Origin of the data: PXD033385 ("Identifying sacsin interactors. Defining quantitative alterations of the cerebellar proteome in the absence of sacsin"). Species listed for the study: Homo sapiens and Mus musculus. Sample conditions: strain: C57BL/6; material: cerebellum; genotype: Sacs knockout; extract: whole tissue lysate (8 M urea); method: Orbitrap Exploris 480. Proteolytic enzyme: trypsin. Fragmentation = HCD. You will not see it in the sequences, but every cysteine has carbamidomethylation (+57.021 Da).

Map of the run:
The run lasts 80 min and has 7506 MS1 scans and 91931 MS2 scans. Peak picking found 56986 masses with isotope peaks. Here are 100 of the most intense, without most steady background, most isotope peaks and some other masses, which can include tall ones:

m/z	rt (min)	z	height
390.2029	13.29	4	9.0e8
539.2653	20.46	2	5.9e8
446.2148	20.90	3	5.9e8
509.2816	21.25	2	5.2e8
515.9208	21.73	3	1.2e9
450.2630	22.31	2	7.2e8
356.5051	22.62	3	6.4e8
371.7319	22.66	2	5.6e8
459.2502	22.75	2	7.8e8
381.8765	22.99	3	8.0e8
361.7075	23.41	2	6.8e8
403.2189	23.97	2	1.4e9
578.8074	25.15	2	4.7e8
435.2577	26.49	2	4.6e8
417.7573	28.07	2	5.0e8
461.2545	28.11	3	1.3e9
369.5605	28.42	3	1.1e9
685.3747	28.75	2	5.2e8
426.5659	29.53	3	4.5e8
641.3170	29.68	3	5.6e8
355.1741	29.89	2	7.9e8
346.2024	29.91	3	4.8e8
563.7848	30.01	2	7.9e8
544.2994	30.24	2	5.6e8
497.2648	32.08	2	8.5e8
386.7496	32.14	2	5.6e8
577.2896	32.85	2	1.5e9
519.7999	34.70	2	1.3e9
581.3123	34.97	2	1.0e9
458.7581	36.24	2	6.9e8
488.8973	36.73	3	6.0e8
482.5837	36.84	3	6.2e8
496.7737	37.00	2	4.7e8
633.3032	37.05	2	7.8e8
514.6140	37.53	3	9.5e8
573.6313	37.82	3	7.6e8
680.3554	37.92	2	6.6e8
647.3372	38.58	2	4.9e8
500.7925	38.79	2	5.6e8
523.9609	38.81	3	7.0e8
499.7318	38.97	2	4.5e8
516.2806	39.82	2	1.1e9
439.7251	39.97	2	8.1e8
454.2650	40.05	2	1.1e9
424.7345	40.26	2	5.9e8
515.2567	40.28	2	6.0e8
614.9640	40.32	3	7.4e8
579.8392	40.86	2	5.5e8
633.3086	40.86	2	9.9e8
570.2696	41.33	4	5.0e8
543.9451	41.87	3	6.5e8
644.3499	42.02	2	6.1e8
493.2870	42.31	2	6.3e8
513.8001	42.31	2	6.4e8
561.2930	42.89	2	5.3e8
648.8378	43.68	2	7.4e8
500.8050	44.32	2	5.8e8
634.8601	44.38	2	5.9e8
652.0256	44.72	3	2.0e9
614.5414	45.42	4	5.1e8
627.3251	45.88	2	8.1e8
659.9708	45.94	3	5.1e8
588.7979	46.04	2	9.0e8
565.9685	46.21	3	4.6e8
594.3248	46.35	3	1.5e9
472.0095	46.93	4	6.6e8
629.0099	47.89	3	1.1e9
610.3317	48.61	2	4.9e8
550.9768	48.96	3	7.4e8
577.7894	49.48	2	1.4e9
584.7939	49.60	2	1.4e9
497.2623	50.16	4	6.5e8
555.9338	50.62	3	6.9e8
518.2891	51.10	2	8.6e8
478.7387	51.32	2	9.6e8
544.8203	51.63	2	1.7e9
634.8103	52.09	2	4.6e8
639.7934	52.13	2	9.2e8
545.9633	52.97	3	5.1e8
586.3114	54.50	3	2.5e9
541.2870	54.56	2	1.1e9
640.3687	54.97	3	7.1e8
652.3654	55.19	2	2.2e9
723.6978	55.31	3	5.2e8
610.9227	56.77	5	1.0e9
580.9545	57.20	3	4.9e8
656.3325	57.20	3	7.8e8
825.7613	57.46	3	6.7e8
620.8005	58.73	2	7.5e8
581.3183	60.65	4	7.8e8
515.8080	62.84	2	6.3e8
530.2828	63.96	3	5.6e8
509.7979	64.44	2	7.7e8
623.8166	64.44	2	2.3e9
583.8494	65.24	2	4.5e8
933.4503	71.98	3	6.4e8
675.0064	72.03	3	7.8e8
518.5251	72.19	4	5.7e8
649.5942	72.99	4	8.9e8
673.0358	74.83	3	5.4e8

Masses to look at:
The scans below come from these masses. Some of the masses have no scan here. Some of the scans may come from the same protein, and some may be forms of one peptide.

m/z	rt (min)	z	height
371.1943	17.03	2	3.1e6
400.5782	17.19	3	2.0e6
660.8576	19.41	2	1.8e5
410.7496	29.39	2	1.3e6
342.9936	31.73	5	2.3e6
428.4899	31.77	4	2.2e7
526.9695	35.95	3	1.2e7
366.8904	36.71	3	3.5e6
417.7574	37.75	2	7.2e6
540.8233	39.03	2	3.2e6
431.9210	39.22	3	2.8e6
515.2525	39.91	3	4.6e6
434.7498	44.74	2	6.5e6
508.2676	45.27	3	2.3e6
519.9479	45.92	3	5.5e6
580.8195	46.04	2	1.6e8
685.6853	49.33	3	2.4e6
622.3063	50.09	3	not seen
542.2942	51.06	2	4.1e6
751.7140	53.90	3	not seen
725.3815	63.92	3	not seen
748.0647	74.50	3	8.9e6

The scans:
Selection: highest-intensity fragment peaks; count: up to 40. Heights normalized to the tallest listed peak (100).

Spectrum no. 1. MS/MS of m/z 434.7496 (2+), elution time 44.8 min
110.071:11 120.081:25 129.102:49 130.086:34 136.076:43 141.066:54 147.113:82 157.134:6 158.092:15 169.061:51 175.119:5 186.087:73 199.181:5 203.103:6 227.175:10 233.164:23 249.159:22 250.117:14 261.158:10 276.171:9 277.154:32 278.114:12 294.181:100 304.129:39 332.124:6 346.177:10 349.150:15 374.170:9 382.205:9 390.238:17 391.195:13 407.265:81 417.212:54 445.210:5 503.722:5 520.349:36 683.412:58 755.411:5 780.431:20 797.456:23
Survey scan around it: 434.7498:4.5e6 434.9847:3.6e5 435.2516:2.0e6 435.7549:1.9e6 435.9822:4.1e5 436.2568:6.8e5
Candidate: ANYILFK (confidence 0.99)
From: Alpha-1-antitrypsin 1-4 (Serpina1d, Q00897) (or a close relative)
Labelled peaks:
* 147.113 = y1
* 294.181 = y2
* 407.265 = y3
* 520.349 = y4
* 683.412 = y5
* 797.456 = y6
* 186.087 = b2
* 349.150 = b3
* 129.102 = y1-H2O
* 130.086 = y1-NH3
* 276.171 = y2-H2O
* 277.154 = y2-NH3
* 390.238 = y3-NH3
* 780.431 = y6-NH3
* 169.061 = b2-NH3
* 332.124 = b3-NH3
* 445.210 = b4-NH3
* 158.092 = a2
* 199.181 = internal-IL-CO
* 227.175 = internal-IL
* 233.164 = internal-LF-CO
* 250.117 = internal-NY-CO
* 261.158 = internal-LF
* 278.114 = internal-NY
* 391.195 = internal-NYI
* 120.081 = F immonium
* 136.076 = Y immonium

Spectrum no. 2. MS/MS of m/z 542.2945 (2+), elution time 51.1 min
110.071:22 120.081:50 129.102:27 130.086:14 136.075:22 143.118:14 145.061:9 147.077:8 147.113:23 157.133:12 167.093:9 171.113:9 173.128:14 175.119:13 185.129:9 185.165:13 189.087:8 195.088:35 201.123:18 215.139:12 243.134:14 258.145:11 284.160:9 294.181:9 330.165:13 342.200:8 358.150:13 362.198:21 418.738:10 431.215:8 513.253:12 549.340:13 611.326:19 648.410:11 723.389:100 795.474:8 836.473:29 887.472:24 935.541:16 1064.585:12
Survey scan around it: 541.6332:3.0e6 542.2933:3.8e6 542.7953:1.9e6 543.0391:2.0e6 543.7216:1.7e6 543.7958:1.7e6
Candidate: SSNFVGVVFK (confidence 0.99)
From: Cholesterol transporter ABCA5 (Abca5, Q8K448)
Labelled peaks:
* 147.113 = y1
* 294.181 = y2
* 549.340 = y5
* 648.410 = y6
* 795.474 = y7
* 129.102 = y1-H2O
* 130.086 = y1-NH3
* 147.077 = a2
* 120.081 = F immonium

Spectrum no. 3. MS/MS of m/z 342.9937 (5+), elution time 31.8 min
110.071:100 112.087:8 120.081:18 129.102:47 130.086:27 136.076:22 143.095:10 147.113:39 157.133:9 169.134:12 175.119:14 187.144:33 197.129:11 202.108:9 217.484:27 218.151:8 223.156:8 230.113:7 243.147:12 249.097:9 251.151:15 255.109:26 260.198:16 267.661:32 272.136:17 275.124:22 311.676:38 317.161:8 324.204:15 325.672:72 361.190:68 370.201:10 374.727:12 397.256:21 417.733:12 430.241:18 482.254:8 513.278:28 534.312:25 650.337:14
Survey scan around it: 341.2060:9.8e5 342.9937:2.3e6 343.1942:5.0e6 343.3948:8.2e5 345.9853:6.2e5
Candidate: DRIQHALETIHHLK (confidence 0.99)
From: DmX-like protein 2 (Dmxl2, Q8BPN8)
Labelled peaks:
* 147.113 = y1
* 260.198 = y2
* 397.256 = y3
* 534.312 = y4
* 267.661 = y4++
* 324.204 = y5++
* 374.727 = y6++
* 272.136 = b2
* 513.278 = b4
* 650.337 = b5
* 325.672 = b5++
* 361.190 = b6++
* 417.733 = b7++
* 482.254 = b8++
* 129.102 = y1-H2O
* 130.086 = y1-NH3
* 430.241 = y7-H2O++
* 255.109 = b2-NH3
* 317.161 = b5-NH3++
* 223.156 = internal-IH-CO
* 251.151 = internal-IH
* 275.124 = internal-HH
* 110.071 = H immonium
* 112.087 = R-NH3 immonium

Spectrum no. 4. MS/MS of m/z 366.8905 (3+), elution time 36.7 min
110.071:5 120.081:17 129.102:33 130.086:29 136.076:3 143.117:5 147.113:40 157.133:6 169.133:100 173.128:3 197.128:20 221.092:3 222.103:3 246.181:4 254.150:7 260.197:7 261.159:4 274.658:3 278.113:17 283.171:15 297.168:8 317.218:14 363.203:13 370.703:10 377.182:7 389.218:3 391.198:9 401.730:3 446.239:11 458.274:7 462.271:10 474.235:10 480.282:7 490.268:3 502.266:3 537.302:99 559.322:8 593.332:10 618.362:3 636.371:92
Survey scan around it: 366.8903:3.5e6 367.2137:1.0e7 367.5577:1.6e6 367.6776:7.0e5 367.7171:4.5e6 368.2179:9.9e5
Candidate: RLWHFLVK (confidence 0.99)
From: DmX-like protein 2 (Dmxl2, Q8BPN8)
Labelled peaks:
* 147.113 = y1
* 246.181 = y2
* 593.332 = b4
* 297.168 = b4++
* 370.703 = b5++
* 129.102 = y1-H2O
* 130.086 = y1-NH3
* 110.071 = H immonium
* 120.081 = F immonium

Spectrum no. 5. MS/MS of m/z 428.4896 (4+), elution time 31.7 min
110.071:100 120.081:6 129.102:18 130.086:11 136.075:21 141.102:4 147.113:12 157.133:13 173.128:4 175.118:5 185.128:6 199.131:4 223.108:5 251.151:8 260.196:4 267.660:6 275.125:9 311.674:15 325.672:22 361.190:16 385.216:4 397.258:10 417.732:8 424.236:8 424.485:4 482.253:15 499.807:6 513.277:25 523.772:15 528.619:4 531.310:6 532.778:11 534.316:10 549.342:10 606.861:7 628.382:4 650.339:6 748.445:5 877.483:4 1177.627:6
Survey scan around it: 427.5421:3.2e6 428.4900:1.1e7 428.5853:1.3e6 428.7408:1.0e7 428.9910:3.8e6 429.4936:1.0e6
Same neutral mass as scan 3, at another charge and at about the same time. The peaks in common include that scan's b6++, b7++, b8++, y1, y2, y3, y4 and y4++.
Candidate: DRIQHALETIHHLK (confidence 0.99)
From: DmX-like protein 2 (Dmxl2, Q8BPN8)
Labelled peaks:
* 147.113 = y1
* 260.196 = y2
* 397.258 = y3
* 199.131 = y3++
* 534.316 = y4
* 267.660 = y4++
* 748.445 = y6
* 877.483 = y7
* 531.310 = y9++
* 385.216 = b3
* 513.277 = b4
* 650.339 = b5
* 325.672 = b5++
* 361.190 = b6++
* 417.732 = b7++
* 482.253 = b8++
* 532.778 = b9++
* 1177.627 = b10
* 129.102 = y1-H2O
* 130.086 = y1-NH3
* 523.772 = b9-H2O++
* 424.236 = p-NH3++++
* 157.133 = internal-AL-CO
* 185.128 = internal-AL
* 251.151 = internal-IH
* 275.125 = internal-HH
* 110.071 = H immonium
* 424.485 = p-NH3++++ isotope

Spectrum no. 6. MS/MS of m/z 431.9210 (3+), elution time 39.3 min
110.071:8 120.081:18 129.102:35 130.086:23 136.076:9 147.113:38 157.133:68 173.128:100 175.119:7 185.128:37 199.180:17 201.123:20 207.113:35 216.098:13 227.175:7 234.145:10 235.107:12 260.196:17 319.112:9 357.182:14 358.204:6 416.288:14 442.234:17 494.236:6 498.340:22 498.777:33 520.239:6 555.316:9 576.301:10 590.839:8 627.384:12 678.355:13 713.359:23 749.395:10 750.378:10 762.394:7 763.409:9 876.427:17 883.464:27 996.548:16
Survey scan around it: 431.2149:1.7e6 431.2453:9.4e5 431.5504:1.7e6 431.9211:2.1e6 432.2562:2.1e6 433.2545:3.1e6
Candidate: LAILGIHNEVSK (confidence 0.99)
From: Alpha-actinin-1 (Actn1, Q7TPR4)
Labelled peaks:
* 147.113 = y1
* 234.145 = y2
* 576.301 = y5
* 713.359 = y6
* 357.182 = y6++
* 883.464 = y8
* 442.234 = y8++
* 996.548 = y9
* 498.777 = y9++
* 555.316 = y10++
* 590.839 = y11++
* 185.128 = b2
* 129.102 = y1-H2O
* 130.086 = y1-NH3
* 157.133 = a2
* 199.180 = internal-IL-CO
* 227.175 = internal-IL
* 494.236 = internal-IHNE
* 110.071 = H immonium

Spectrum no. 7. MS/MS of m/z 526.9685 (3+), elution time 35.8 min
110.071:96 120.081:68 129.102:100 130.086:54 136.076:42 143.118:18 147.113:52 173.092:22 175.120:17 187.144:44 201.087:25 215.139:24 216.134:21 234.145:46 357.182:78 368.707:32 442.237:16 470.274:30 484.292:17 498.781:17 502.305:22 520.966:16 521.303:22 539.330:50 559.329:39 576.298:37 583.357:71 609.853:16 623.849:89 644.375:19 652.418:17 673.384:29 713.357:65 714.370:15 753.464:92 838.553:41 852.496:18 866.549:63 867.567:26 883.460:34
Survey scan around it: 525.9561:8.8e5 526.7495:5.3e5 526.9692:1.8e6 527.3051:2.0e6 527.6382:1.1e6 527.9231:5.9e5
Against scan 6, this peptide measures about 285.14 Da heavier. Shared peaks include that scan's y1, y2, y5, y6, y6++, y8, y8++ and y9++. Shifted by that mass: that scan's b2 to 470.274 (b4 here).
Candidate: ERLAILGIHNEVSK (confidence 0.99)
From: Alpha-actinin-1 (Actn1, Q7TPR4)
Labelled peaks:
* 147.113 = y1
* 234.145 = y2
* 576.298 = y5
* 713.357 = y6
* 357.182 = y6++
* 883.460 = y8
* 442.237 = y8++
* 498.781 = y9++
* 470.274 = b4
* 583.357 = b5
* 753.464 = b7
* 866.549 = b8
* 502.305 = b9++
* 559.329 = b10++
* 623.849 = b11++
* 673.384 = b12++
* 129.102 = y1-H2O
* 130.086 = y1-NH3
* 216.134 = y2-H2O
* 838.553 = a8
* 520.966 = p-H2O+++
* 521.303 = p-NH3+++
* 110.071 = H immonium

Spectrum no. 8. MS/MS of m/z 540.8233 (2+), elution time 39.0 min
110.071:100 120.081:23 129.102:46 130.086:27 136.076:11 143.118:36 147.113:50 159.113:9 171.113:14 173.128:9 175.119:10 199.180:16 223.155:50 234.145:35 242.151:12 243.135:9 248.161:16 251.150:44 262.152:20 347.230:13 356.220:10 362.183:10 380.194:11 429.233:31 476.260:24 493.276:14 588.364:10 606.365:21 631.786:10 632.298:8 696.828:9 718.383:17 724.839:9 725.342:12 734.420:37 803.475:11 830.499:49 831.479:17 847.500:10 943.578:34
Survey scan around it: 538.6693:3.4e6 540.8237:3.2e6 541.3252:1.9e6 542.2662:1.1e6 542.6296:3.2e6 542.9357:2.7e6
Candidate: HLEILQLSK (confidence 0.99)
From: Leucine-rich repeat-containing protein 4B (Lrrc4b, P0C192)
Labelled peaks:
* 147.113 = y1
* 234.145 = y2
* 347.230 = y3
* 588.364 = y5
* 830.499 = y7
* 943.578 = y8
* 251.150 = b2
* 380.194 = b3
* 493.276 = b4
* 606.365 = b5
* 734.420 = b6
* 847.500 = b7
* 129.102 = y1-H2O
* 130.086 = y1-NH3
* 362.183 = b3-H2O
* 223.155 = a2
* 242.151 = internal-LQ
* 243.135 = internal-LE
* 356.220 = internal-LEI
* 110.071 = H immonium

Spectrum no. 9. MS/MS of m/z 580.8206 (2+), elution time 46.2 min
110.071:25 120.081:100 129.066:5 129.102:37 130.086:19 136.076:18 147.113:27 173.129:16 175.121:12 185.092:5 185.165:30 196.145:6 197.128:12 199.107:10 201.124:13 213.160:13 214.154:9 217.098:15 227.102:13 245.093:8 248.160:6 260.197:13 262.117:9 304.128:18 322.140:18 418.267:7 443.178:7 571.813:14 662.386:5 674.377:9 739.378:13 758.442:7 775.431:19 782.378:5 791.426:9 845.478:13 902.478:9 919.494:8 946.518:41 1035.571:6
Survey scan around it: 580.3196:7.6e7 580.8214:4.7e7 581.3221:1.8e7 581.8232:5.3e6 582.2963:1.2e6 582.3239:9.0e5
Candidate: QIQEMLGLTK (confidence 0.99)
From: Protein transport protein Sec23B (Sec23b, Q9D662)
Labelled peaks:
* 147.113 = y1
* 248.160 = y2
* 418.267 = y4
* 662.386 = y6
* 791.426 = y7
* 919.494 = y8
* 129.102 = y1-H2O
* 130.086 = y1-NH3
* 902.478 = y8-NH3
* 782.378 = b7-H2O
* 214.154 = a2
* 571.813 = p-H2O++

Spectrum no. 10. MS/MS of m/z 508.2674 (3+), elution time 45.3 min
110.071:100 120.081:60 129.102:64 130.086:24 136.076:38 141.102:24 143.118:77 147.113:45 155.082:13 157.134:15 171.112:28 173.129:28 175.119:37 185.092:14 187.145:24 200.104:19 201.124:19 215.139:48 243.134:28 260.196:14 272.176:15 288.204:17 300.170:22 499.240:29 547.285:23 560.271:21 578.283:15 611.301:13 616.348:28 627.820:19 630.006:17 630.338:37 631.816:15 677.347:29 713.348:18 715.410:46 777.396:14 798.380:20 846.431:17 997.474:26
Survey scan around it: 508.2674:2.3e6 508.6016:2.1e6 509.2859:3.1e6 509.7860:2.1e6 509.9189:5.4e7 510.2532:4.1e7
Candidate: GLLEIAQTHYYSK (confidence 0.85)
From: MAP kinase-activating death domain protein (Madd, Q80U28)
Labelled peaks:
* 147.113 = y1
* 560.271 = y4
* 798.380 = y6
* 997.474 = y8
* 499.240 = y8++
* 171.112 = b2
* 129.102 = y1-H2O
* 130.086 = y1-NH3
* 611.301 = y10-H2O++
* 143.118 = a2
* 110.071 = H immonium
* 136.076 = Y immonium

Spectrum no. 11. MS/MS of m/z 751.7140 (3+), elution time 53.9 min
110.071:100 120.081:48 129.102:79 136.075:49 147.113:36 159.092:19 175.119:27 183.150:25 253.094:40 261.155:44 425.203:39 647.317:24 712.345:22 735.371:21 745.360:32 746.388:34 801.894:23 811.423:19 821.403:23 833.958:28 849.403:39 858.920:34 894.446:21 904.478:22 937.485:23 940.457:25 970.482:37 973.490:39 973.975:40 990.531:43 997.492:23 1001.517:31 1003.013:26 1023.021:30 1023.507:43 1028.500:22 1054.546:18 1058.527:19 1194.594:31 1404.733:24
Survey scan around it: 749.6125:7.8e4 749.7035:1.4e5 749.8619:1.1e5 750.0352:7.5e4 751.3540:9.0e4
Candidate: HDKPSFHPLSDDLINYINK (confidence 0.99)
From: Cathepsin B (Ctsb, P10605)
Labelled peaks:
* 147.113 = y1
* 261.155 = y2
* 1194.594 = y10
* 1404.733 = y12
* 1058.527 = y18++
* 253.094 = b2
* 712.345 = b6
* 849.403 = b7
* 425.203 = b7++
* 745.360 = b13++
* 801.894 = b14++
* 858.920 = b15++
* 940.457 = b16++
* 129.102 = y1-H2O
* 821.403 = a7
* 110.071 = H immonium
* 120.081 = F immonium
* 136.075 = Y immonium

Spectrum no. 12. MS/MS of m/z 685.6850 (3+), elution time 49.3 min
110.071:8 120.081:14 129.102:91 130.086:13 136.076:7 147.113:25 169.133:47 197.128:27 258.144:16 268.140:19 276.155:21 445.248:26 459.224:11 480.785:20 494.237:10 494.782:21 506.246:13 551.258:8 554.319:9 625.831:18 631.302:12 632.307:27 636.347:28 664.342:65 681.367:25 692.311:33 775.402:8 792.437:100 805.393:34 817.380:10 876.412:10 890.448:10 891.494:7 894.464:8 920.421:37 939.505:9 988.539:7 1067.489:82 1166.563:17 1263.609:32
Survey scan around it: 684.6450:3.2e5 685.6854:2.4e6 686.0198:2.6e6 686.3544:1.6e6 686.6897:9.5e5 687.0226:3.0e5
Candidate: (pyro)-QRPEGIKPVFDLGETEEK (confidence 0.99)
From: MAP kinase-activating death domain protein (Madd, Q80U28)
Labelled peaks:
* 147.113 = y1
* 276.155 = y2
* 506.246 = y4
* 692.311 = y6
* 805.393 = y7
* 920.421 = y8
* 1067.489 = y9
* 1166.563 = y10
* 1263.609 = y11
* 632.307 = y11++
* 894.464 = y16++
* 268.140 = b2
* 494.237 = b4
* 551.258 = b5
* 664.342 = b6
* 792.437 = b7
* 445.248 = b8++
* 494.782 = b9++
* 625.831 = b11++
* 775.402 = b14++
* 890.448 = b16++
* 129.102 = y1-H2O
* 130.086 = y1-NH3
* 258.144 = y2-H2O
* 636.347 = a6
* 169.133 = internal-PV-CO
* 197.128 = internal-PV
* 459.224 = internal-PVFD
* 120.081 = F immonium

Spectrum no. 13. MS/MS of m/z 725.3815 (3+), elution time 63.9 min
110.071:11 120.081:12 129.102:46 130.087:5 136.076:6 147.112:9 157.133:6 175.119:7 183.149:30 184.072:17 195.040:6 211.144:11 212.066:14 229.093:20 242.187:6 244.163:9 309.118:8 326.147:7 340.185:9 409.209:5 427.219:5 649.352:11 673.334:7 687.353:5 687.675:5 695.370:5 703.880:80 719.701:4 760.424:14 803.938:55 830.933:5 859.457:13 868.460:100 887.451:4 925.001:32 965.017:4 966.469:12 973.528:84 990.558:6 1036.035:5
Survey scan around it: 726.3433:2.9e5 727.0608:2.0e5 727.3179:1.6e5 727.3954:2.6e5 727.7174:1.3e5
Candidate: NNPIESIPSYAFNRVPSLR (confidence 0.90)
From: Leucine-rich repeat-containing protein 4B (Lrrc4b, P0C192)
Labelled peaks:
* 175.119 = y1
* 703.880 = y12++
* 760.424 = y13++
* 803.938 = y14++
* 868.460 = y15++
* 925.001 = y16++
* 973.528 = y17++
* 649.352 = y17+++
* 229.093 = b2
* 326.147 = b3
* 695.370 = y12-NH3++
* 859.457 = y15-H2O++
* 965.017 = y17-NH3++
* 212.066 = b2-NH3
* 309.118 = b3-NH3
* 719.701 = p-NH3+++
* 183.149 = internal-PI-CO
* 211.144 = internal-PI
* 340.185 = internal-PIE
* 427.219 = internal-PIES
* 120.081 = F immonium
* 136.076 = Y immonium

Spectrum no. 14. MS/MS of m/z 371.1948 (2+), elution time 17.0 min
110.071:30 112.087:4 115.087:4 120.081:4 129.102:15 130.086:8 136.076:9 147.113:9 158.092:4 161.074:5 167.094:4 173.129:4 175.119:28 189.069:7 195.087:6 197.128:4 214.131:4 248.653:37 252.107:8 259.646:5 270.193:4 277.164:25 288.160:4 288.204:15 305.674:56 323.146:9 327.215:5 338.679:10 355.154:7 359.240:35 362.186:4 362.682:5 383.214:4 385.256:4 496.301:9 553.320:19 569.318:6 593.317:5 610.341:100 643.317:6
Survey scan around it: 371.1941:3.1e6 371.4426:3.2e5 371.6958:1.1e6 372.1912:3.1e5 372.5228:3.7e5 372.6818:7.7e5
Candidate: MGGHAIR (confidence 0.99)
From: Cathepsin B (Ctsb, P10605)
Labelled peaks:
* 175.119 = y1
* 288.204 = y2
* 359.240 = y3
* 496.301 = y4
* 248.653 = y4++
* 553.320 = y5
* 277.164 = y5++
* 610.341 = y6
* 305.674 = y6++
* 189.069 = b2
* 158.092 = y1-NH3
* 270.193 = y2-H2O
* 593.317 = y6-NH3
* 161.074 = a2
* 362.186 = p-H2O++
* 362.682 = p-NH3++
* 167.094 = internal-GH-CO
* 195.087 = internal-GH
* 252.107 = internal-GGH
* 323.146 = internal-GGHA
* 110.071 = H immonium
* 112.087 = R-NH3 immonium

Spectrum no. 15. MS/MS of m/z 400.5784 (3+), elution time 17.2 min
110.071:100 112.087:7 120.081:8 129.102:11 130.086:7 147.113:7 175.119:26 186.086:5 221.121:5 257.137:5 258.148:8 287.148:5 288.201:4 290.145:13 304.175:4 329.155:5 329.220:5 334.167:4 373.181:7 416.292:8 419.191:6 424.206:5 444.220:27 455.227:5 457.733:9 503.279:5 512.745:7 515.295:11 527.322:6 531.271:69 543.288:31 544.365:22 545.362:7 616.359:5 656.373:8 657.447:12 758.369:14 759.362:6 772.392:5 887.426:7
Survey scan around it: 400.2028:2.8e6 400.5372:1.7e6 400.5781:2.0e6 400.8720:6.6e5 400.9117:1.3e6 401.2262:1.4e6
Candidate: TRDAVLQLRK (confidence 0.99)
From: Mitochondrial nicotinamide adenine dinucleotide transporter SLC25A51 (Slc25a51, Q5HZI9)
Labelled peaks:
* 147.113 = y1
* 416.292 = y3
* 544.365 = y4
* 657.447 = y5
* 329.220 = y5++
* 373.181 = b3
* 444.220 = b4
* 543.288 = b5
* 656.373 = b6
* 527.322 = b9++
* 129.102 = y1-H2O
* 130.086 = y1-NH3
* 515.295 = a5
* 112.087 = R-NH3 immonium

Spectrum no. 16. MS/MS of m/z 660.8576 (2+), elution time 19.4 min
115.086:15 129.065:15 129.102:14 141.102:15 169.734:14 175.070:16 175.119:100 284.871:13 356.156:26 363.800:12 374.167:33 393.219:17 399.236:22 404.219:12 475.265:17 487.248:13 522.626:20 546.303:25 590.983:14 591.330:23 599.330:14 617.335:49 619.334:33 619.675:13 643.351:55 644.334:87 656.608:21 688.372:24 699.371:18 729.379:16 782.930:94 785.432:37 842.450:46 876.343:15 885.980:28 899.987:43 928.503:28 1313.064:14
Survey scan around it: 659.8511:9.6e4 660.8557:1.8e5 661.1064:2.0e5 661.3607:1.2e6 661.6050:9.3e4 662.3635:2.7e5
Candidate: no peptide assigned

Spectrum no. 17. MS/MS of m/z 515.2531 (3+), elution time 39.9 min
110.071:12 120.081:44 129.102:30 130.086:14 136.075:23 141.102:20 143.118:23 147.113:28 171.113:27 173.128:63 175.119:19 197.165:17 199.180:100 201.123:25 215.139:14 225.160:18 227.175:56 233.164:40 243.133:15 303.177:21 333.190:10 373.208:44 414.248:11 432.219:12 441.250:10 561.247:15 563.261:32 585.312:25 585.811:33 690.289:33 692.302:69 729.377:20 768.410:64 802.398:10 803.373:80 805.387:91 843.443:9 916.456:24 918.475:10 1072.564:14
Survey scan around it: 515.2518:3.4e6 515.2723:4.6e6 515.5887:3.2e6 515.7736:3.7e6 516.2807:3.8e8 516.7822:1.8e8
Candidate: SIDSPDSLENIPEK (confidence 0.85)
From: Transforming protein RhoA (Rhoa, Q9QUI0) (or a close relative)
Labelled peaks:
* 147.113 = y1
* 373.208 = y3
* 729.377 = y6
* 201.123 = b2
* 129.102 = y1-H2O
* 130.086 = y1-NH3
* 173.128 = a2

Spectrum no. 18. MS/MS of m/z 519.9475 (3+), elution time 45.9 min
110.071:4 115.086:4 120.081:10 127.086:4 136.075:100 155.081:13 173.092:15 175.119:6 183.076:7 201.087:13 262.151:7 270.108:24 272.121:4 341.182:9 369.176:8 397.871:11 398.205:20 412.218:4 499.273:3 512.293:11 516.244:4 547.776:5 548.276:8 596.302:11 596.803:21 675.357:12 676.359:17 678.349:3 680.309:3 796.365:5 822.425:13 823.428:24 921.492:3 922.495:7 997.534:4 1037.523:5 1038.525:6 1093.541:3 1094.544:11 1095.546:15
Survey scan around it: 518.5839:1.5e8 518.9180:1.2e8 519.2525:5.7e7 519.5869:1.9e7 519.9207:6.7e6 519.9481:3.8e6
Candidate: AALYAAPYKSDFLK (confidence 0.60)
From: Glycolipid transfer protein (Gltp, Q9JL62), if the peptide is right
Labelled peaks:
* 997.534 = y8
* 499.273 = y8++
* 115.086 = a2
* 120.081 = F immonium
* 136.075 = Y immonium

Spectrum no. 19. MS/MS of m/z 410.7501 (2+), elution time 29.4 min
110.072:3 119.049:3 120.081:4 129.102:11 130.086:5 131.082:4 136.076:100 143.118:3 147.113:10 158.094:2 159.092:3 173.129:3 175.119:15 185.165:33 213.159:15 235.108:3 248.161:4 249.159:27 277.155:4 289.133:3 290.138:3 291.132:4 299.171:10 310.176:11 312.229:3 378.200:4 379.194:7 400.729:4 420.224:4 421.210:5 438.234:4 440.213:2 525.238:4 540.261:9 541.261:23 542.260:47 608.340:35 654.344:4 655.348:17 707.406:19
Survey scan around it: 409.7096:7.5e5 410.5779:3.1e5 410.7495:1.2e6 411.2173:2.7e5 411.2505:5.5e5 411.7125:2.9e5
Candidate: unknown

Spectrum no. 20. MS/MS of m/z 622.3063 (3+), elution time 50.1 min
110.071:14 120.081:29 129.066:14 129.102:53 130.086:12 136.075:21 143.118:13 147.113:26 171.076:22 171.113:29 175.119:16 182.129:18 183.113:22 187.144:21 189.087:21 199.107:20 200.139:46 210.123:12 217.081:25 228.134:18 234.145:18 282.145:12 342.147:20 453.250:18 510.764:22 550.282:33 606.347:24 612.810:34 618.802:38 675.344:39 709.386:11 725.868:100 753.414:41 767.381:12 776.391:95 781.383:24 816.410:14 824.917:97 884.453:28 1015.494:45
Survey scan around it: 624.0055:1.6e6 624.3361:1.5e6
Candidate: TDPTTLTDDEINRFAR (confidence 0.99)
From: C-1-tetrahydrofolate synthase, cytoplasmic (Mthfd1, Q922D8)
Labelled peaks:
* 175.119 = y1
* 453.250 = y7++
* 510.764 = y8++
* 618.802 = y10++
* 675.344 = y11++
* 725.868 = y12++
* 776.391 = y13++
* 824.917 = y14++
* 550.282 = y14+++
* 217.081 = b2
* 767.381 = y13-H2O++
* 816.410 = y14-NH3++
* 189.087 = a2
* 171.113 = internal-PT-CO
* 199.107 = internal-PT
* 200.139 = internal-IN-CO
* 228.134 = internal-IN
* 120.081 = F immonium

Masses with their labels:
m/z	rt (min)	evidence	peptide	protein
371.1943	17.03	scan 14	MGGHAIR	Ctsb
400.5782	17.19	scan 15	TRDAVLQLRK	Slc25a51
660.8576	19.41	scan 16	unknown	-
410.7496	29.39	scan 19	unknown	-
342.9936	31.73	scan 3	DRIQHALETIHHLK	Dmxl2
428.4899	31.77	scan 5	DRIQHALETIHHLK	Dmxl2
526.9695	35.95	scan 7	ERLAILGIHNEVSK	Actn1
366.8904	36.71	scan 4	RLWHFLVK	Dmxl2
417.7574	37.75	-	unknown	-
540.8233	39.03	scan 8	HLEILQLSK	Lrrc4b
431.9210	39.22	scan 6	LAILGIHNEVSK	Actn1
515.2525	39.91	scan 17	SIDSPDSLENIPEK	Rhoa (or a close relative)
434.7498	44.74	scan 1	ANYILFK	Serpina1d (or a close relative)
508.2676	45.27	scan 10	GLLEIAQTHYYSK	Madd
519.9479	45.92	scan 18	AALYAAPYKSDFLK (uncertain)	Gltp, if the peptide is right
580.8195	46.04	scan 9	QIQEMLGLTK	Sec23b
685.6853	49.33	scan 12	(pyro)-QRPEGIKPVFDLGETEEK	Madd
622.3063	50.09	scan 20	TDPTTLTDDEINRFAR	Mthfd1
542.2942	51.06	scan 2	SSNFVGVVFK	Abca5
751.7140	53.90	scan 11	HDKPSFHPLSDDLINYINK	Ctsb
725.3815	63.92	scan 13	NNPIESIPSYAFNRVPSLR	Lrrc4b
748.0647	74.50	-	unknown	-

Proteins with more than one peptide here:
- Scans 3, 4 and 5: 2 peptides of DmX-like protein 2 (Dmxl2, Q8BPN8). These scans cover residues 303-316 and 2609-2616 of its 3032 residues.
- Scans 6 and 7: 2 peptides of Alpha-actinin-1 (Actn1, Q7TPR4). These scans cover residues 564-577 of its 892 residues.
- Scans 8 and 13: 2 peptides of Leucine-rich repeat-containing protein 4B (Lrrc4b, P0C192). These scans cover residues 113-121 and 169-187 of its 709 residues.
- Scans 10 and 12: 2 peptides of MAP kinase-activating death domain protein (Madd, Q80U28). These scans cover residues 1038-1050 and 1137-1154 of its 1577 residues.
- Scans 11 and 14: 2 peptides of Cathepsin B (Ctsb, P10605). These scans cover residues 18-36 and 275-281 of its 339 residues.